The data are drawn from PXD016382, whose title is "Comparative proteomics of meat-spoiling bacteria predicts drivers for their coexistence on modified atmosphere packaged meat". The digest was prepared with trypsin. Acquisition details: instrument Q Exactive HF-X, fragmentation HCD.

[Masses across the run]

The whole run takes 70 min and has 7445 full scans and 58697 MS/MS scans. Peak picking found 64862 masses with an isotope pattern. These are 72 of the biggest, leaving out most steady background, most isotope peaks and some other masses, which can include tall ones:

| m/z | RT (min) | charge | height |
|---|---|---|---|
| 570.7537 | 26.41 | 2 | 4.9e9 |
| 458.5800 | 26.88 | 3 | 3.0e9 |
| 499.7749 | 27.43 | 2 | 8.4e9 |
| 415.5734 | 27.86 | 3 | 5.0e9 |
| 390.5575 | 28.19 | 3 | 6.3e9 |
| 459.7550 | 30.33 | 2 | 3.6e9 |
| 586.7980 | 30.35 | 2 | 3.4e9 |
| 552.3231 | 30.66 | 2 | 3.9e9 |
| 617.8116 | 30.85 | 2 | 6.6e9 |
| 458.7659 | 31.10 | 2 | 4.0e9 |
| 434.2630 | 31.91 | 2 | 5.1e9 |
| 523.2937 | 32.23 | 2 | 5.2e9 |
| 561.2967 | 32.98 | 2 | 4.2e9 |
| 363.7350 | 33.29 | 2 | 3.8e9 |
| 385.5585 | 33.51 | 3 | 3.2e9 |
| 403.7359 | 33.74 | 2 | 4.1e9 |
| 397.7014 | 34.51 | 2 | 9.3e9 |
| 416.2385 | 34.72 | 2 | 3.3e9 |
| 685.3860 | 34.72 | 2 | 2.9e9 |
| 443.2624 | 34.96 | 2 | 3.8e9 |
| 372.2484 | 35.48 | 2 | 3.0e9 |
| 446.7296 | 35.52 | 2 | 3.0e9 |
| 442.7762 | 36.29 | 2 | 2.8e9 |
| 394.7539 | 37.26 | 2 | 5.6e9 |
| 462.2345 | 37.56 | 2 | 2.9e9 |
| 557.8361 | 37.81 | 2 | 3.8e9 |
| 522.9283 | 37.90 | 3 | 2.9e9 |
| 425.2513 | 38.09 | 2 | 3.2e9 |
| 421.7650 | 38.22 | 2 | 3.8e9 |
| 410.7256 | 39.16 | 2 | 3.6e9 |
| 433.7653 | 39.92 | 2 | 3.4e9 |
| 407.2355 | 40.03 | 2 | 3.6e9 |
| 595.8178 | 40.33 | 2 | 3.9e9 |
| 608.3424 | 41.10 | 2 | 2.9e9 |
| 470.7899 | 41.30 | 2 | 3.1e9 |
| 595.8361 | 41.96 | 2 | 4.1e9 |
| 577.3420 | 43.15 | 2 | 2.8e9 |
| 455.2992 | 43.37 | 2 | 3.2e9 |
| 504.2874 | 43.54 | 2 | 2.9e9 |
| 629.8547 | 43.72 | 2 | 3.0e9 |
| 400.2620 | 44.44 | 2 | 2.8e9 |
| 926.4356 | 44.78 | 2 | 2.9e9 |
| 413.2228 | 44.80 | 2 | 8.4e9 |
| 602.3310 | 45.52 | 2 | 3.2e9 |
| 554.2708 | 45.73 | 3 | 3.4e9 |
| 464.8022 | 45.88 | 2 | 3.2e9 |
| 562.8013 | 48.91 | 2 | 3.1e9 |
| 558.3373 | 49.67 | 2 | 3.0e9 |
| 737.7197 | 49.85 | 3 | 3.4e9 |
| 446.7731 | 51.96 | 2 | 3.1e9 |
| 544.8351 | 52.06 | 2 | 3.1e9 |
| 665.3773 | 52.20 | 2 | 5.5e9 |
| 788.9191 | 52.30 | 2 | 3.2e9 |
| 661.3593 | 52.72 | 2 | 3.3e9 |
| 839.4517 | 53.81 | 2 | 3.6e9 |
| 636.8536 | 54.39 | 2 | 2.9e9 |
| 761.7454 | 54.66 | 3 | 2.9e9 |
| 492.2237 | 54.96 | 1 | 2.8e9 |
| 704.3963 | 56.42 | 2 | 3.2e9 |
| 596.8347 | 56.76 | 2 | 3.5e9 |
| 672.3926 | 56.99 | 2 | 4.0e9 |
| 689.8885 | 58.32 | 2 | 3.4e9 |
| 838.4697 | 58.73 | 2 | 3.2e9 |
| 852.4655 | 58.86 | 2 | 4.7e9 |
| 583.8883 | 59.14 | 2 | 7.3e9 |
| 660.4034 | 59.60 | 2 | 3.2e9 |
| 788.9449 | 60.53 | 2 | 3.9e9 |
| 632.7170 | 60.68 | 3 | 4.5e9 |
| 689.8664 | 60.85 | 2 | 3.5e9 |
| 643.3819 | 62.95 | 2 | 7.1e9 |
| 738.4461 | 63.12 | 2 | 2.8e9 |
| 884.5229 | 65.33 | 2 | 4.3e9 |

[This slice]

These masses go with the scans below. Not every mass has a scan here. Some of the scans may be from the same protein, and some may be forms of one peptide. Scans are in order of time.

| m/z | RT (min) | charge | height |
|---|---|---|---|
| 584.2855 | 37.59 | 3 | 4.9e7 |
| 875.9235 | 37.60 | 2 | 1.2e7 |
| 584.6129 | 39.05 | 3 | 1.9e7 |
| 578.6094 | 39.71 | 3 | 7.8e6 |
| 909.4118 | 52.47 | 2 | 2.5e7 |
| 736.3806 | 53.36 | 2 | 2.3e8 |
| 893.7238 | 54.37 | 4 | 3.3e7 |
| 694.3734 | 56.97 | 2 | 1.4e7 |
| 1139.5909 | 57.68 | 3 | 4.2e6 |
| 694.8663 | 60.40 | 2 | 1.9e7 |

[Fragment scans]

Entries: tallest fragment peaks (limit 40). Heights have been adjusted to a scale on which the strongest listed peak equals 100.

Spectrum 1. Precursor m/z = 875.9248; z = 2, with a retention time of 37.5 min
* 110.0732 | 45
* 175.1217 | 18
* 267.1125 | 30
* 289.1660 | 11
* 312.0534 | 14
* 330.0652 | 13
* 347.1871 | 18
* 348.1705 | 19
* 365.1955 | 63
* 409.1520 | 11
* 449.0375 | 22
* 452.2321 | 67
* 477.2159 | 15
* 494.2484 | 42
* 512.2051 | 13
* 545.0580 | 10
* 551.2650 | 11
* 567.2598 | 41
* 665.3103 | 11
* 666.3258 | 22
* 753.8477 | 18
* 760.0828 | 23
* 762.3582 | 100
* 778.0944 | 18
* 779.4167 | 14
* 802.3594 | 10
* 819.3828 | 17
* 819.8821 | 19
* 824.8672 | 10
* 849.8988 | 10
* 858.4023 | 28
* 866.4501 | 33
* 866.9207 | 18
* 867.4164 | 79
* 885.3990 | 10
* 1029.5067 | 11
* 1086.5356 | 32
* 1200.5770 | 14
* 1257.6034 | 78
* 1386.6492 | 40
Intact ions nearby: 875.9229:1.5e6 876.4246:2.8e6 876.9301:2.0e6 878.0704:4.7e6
Peaks accounted for: immonium H 110.0732 | y1+ 175.1217 | int(HE) 267.1125 | y2+ 289.1660 | b3-H2O+ 347.1871 | b3-NH3+ 348.1705 | b3+ 365.1955 | y3+ 452.2321 | b4-NH3+ 477.2159 | b5+ 551.2650 | y4+ 567.2598 | b6+ 665.3103 | y5+ 666.3258 | y13-NH3++ 753.8477 | y13++ 762.3582 | y6+ 779.4167 | y14++ 819.3828 | y14++ isotope 819.8821 | y7+ 866.4501 | precursor-H2O++ 866.9207 | precursor-NH3++ 867.4164 | b8+ 885.3990 | y8+ 1029.5067 | y9+ 1086.5356 | y10+ 1200.5770 | y11+ 1257.6034 | y12+ 1386.6492
Proposed peptide: LNHEGNGYSLVDYNR 99%
Protein: Aspartyl/glutamyl-tRNA(Asn/Gln) amidotransferase subunit B (gatB, A0A1D2LXJ6)

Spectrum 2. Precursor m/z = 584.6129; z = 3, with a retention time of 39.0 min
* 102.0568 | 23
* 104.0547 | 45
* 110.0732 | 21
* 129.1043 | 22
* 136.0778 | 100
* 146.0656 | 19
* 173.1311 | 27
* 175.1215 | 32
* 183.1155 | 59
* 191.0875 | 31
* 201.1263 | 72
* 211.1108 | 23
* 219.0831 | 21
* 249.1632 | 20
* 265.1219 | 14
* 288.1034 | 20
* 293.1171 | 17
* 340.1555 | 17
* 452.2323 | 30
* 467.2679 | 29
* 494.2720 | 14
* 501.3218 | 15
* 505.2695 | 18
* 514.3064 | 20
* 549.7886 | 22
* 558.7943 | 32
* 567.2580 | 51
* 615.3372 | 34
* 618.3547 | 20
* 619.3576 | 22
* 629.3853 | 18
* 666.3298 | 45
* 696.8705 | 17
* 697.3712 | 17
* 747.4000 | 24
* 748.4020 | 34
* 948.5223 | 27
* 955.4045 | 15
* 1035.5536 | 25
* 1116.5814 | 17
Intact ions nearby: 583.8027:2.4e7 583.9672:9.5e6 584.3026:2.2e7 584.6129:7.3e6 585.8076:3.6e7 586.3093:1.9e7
Against scan 1, this peptide measures about 0.98 Da heavier. Recurring here: that scan's y1+, y3+, y4+ and y5+.
Peaks accounted for: immonium H 110.0732 | immonium Y 136.0778 | y1+ 175.1215 | b2-NH3+ 211.1108 | y3+ 452.2323 | y4+ 567.2580 | y5+ 666.3298 | b9-H2O+ 955.4045
Proposed peptide: LNHEGN[Deamidated]GYSLVDYNR 55% / LN[Deamidated]HEGNGYSLVDYNR 10% / other 35%
Same sequence; the site is what is uncertain.
Protein: Aspartyl/glutamyl-tRNA(Asn/Gln) amidotransferase subunit B (gatB, A0A1D2LXJ6), if the peptide is right

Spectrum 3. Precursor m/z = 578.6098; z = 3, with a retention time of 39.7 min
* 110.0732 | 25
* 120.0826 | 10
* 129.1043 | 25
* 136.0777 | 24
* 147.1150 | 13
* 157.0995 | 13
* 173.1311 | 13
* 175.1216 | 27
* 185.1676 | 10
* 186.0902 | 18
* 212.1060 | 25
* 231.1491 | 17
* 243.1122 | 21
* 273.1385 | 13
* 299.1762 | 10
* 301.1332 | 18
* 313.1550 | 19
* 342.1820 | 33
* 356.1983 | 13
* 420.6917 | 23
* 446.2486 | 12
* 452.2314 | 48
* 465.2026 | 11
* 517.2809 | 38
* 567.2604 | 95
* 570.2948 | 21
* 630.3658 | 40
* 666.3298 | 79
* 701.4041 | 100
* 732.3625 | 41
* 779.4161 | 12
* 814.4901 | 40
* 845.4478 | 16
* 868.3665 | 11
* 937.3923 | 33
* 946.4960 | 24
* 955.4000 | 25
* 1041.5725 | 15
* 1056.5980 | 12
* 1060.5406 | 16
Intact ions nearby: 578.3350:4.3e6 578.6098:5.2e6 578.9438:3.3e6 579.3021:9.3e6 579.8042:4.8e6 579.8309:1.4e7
Peaks accounted for: immonium H 110.0732 | immonium Y 136.0777 | y1+ 175.1216 | y3+ 452.2314 | y4+ 567.2604 | y5+ 666.3298 | y6+ 779.4161 | b8+ 868.3665 | b9-H2O+ 937.3923 | b9+ 955.4000
Proposed peptide: LN[Ammonia-loss]HEGNGYSLVDYNR 20% / LNHEGN[Ammonia-loss]GYSLVDYNR 20% / other 60%
Same sequence; the site is what is uncertain.
Protein: Aspartyl/glutamyl-tRNA(Asn/Gln) amidotransferase subunit B (gatB, A0A1D2LXJ6), if the peptide is right

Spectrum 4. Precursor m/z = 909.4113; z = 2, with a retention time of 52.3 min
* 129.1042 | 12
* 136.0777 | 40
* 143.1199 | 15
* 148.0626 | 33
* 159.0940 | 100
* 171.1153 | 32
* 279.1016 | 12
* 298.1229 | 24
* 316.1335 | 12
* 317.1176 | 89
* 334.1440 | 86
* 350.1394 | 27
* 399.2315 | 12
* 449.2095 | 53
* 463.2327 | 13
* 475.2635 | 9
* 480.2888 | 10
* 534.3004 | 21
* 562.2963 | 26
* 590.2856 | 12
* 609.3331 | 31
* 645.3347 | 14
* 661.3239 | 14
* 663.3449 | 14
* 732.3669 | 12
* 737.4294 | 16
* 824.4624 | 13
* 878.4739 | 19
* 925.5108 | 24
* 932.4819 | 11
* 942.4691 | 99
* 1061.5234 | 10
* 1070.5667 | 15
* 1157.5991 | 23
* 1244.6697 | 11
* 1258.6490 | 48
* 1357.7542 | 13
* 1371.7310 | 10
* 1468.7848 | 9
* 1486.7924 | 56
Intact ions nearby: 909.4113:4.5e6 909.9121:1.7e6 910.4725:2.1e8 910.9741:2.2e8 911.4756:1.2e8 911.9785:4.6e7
Peaks accounted for: no ion series assigned
Proposed peptide: no reliable match

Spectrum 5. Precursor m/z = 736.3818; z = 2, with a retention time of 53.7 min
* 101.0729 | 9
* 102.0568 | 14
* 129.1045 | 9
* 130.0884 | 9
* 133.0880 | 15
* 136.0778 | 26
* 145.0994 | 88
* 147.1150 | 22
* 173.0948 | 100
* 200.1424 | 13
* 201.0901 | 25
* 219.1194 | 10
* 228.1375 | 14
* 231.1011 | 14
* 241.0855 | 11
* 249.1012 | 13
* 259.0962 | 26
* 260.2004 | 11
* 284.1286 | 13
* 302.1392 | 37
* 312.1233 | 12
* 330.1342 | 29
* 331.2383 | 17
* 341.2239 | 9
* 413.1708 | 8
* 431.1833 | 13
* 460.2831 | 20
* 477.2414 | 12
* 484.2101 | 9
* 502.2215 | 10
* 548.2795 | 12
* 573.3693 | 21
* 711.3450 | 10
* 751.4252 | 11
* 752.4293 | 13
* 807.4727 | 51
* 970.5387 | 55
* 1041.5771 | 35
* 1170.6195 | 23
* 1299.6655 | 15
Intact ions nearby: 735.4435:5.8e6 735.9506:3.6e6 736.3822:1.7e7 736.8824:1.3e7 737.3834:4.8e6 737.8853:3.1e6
Peaks accounted for: immonium E 102.0568 | y1-H2O+ 129.1045 | y1-NH3+ 130.0884 | immonium Y 136.0778 | a2+ 145.0994 | y1+ 147.1150 | b2+ 173.0948 | int(AE) 201.0901 | int(EE-CO) 231.1011 | int(EE-H2O) 241.0855 | int(EE) 259.0962 | y2+ 260.2004 | b3-H2O+ 284.1286 | b3+ 302.1392 | int(AEE-H2O) 312.1233 | int(AEE) 330.1342 | y3+ 331.2383 | b4-H2O+ 413.1708 | b4+ 431.1833 | y4+ 460.2831 | int(AYLE) 477.2414 | b5-H2O+ 484.2101 | b5+ 502.2215 | y5+ 573.3693 | y7+ 807.4727 | y8+ 970.5387 | y9+ 1041.5771 | y10+ 1170.6195 | y11+ 1299.6655
Proposed peptide: TAEEAYAYLEAIK 99%
Protein: Aspartyl/glutamyl-tRNA(Asn/Gln) amidotransferase subunit B (gatB, A0A1D2LXJ6)

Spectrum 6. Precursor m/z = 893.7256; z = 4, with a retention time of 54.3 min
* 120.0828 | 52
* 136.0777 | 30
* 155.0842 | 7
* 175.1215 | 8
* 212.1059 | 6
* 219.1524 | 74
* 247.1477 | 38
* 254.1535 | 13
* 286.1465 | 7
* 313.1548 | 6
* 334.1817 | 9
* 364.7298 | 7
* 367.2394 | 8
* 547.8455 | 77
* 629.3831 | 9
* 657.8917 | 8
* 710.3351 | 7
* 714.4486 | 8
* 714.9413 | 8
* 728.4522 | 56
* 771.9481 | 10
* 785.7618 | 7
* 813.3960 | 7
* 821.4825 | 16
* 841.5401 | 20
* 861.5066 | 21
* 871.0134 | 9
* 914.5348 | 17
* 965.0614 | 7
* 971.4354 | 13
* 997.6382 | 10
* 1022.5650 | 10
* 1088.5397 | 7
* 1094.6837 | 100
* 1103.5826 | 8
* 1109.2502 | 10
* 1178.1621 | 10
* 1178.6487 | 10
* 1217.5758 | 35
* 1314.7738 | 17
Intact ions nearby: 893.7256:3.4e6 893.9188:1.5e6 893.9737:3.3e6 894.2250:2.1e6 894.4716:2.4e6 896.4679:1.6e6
Peaks accounted for: immonium F 120.0828 | immonium Y 136.0777 | int(PG) 155.0842 | y1+ 175.1215 | int(PN) 212.1059 | a2+ 219.1524 | b2+ 247.1477 | int(PGV) 254.1535 | int(DLG) 286.1465 | int(PNT) 313.1548 | b3+ 334.1817 | y6++ 364.7298 | int(PGVL) 367.2394 | y10++ 547.8455 | y11++ 629.3831 | y12++ 657.8917 | y6+ 728.4522 | y14++ 771.9481 | b8+ 813.3960 | y15++ 821.4825 | y7+ 841.5401 | y16++ 871.0134 | y17++ 914.5348 | y18++ 965.0614 | y9+ 997.6382 | b11+ 1088.5397 | y10+ 1094.6837 | y32+++ 1109.2502 | y22++ 1178.1621 | b12+ 1217.5758 | y12+ 1314.7738
Proposed peptide: VFSSSPAHFGAEPNTNTSVVDLGYPGVLPTLNKR 90%
Protein: Aspartyl/glutamyl-tRNA(Asn/Gln) amidotransferase subunit B (gatB, A0A1D2LXJ6)

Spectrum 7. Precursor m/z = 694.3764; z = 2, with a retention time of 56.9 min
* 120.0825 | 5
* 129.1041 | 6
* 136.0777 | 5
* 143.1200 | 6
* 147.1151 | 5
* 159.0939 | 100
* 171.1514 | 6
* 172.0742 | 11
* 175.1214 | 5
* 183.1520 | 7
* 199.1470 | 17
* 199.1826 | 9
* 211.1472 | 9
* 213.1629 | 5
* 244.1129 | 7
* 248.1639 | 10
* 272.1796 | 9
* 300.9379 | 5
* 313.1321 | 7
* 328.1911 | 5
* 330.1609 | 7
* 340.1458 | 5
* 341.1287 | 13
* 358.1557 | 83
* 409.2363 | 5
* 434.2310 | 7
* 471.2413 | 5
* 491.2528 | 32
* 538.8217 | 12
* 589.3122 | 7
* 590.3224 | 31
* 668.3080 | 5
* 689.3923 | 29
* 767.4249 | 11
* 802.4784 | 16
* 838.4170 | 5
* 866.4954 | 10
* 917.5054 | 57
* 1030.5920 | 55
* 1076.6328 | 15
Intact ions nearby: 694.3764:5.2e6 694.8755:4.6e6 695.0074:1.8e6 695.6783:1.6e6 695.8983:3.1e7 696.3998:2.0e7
Peaks accounted for: y1-H2O+ 129.1041 | y1+ 147.1151 | immonium W 159.0939 | int(VV-CO) 171.1514 | b2+ 172.0742 | int(VV) 199.1470 | int(IV) 213.1629 | int(GW) 244.1129 | y2+ 248.1639 | int(DIV) 328.1911 | a3+ 330.1609 | b3-H2O+ 340.1458 | b3-NH3+ 341.1287 | b3+ 358.1557 | y4+ 434.2310 | b4+ 471.2413 | y5+ 491.2528 | y6+ 590.3224 | y7+ 689.3923 | y8+ 802.4784 | y9+ 917.5054 | y10+ 1030.5920
Proposed peptide: NGWIDIVVGGETK 99%
Protein: Aspartyl/glutamyl-tRNA(Asn/Gln) amidotransferase subunit B (gatB, A0A1D2LXJ6)

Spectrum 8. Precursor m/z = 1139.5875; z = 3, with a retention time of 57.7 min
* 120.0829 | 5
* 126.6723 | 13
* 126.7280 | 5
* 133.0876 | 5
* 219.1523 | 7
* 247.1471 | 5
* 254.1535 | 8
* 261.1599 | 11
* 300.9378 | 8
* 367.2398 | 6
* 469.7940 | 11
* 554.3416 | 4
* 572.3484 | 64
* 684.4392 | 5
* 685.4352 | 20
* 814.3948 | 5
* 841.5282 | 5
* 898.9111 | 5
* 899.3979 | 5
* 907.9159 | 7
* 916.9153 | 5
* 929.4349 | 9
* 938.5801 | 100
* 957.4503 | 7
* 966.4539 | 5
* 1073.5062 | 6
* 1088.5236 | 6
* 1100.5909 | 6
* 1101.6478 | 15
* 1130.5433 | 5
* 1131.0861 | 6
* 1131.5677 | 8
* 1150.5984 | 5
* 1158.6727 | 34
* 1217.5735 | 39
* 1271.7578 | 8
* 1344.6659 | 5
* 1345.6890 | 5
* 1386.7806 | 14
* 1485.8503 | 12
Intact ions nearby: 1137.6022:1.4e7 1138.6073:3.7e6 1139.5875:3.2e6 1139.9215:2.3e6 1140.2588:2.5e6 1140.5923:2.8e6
Peaks accounted for: immonium F 120.0829 | a2+ 219.1523 | b2+ 247.1471 | int(PGV) 254.1535 | y2+ 261.1599 | int(PGVL) 367.2398 | y9++ 469.7940 | y5-H2O+ 554.3416 | y5+ 572.3484 | y6+ 685.4352 | y8+ 841.5282 | b18-H2O++ 907.9159 | b18++ 916.9153 | y9+ 938.5801 | b19-H2O++ 957.4503 | b19++ 966.4539 | b21++ 1073.5062 | b11+ 1088.5236 | y21++ 1100.5909 | y10+ 1101.6478 | y11+ 1158.6727 | b12+ 1217.5735 | y12+ 1271.7578 | y13+ 1386.7806 | y14+ 1485.8503
Proposed peptide: VFSSSPAHFGAEPNTN[Deamidated]TSVVDLGYPGVLPTLNK 45% / VFSSSPAHFGAEPN[Deamidated]TNTSVVDLGYPGVLPTLNK 40% / other 15%
Same sequence; the site is what is uncertain.
Protein: Aspartyl/glutamyl-tRNA(Asn/Gln) amidotransferase subunit B (gatB, A0A1D2LXJ6)

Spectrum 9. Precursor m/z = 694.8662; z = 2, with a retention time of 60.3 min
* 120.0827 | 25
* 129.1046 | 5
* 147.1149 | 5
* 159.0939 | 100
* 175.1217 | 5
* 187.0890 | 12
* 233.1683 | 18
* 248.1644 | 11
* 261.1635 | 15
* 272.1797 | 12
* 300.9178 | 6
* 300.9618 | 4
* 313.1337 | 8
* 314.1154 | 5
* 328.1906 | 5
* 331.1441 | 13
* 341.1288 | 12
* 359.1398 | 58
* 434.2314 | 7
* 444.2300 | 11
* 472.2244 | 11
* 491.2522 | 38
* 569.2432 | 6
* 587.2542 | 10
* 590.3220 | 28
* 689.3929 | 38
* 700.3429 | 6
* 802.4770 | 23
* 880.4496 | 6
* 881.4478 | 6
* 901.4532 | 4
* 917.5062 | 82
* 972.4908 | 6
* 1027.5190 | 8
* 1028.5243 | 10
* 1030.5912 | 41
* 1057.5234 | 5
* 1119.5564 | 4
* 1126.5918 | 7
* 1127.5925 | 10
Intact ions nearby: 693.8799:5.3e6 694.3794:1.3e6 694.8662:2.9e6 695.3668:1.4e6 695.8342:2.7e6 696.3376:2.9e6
Relative to scan 7, this peptide measures about 0.98 Da heavier. Recurring here: that scan's y2+, y4+, y5+, y6+, y7+, y8+, y9+ and y10+. Shifted by that mass: that scan's b3+ to 359.1398, b4+ to 472.2244.
Peaks accounted for: y1-H2O+ 129.1046 | y1+ 147.1149 | immonium W 159.0939 | y2+ 248.1644 | int(DIV) 328.1906 | a3+ 331.1441 | b3-H2O+ 341.1288 | b3+ 359.1398 | y4+ 434.2314 | a4+ 444.2300 | b4+ 472.2244 | y5+ 491.2522 | b5-H2O+ 569.2432 | b5+ 587.2542 | y6+ 590.3220 | y7+ 689.3929 | b6+ 700.3429 | y8+ 802.4770 | b8-NH3+ 881.4478 | y9+ 917.5062 | y10+ 1030.5912
Proposed peptide: N[Deamidated]GWIDIVVGGETK 98%
Protein: Aspartyl/glutamyl-tRNA(Asn/Gln) amidotransferase subunit B (gatB, A0A1D2LXJ6)

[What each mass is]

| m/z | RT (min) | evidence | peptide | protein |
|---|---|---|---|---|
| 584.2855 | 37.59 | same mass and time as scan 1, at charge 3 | LNHEGNGYSLVDYNR | gatB |
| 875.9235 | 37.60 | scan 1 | LNHEGNGYSLVDYNR | gatB |
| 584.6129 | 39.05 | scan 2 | LNHEGN[Deamidated]GYSLVDYNR (uncertain) | gatB, if the peptide is right |
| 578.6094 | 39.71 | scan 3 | LN[Ammonia-loss]HEGNGYSLVDYNR (only a guess) | gatB, if the peptide is right |
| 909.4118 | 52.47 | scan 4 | not assigned | - |
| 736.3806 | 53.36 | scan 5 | TAEEAYAYLEAIK | gatB |
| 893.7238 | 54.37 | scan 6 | VFSSSPAHFGAEPNTNTSVVDLGYPGVLPTLNKR | gatB |
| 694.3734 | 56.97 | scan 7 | NGWIDIVVGGETK | gatB |
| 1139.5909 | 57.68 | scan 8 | VFSSSPAHFGAEPNTN[Deamidated]TSVVDLGYPGVLPTLNK (site uncertain) | gatB |
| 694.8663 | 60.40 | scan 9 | N[Deamidated]GWIDIVVGGETK | gatB |

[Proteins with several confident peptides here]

- Scans 1, 5, 6, 7, 8 and 9: 5 peptides of Aspartyl/glutamyl-tRNA(Asn/Gln) amidotransferase subunit B (gatB, A0A1D2LXJ6). These scans cover residues 21-54, 102-114, 130-144 and 160-172 of its 476 residues. Scans 2 and 3 may belong here too.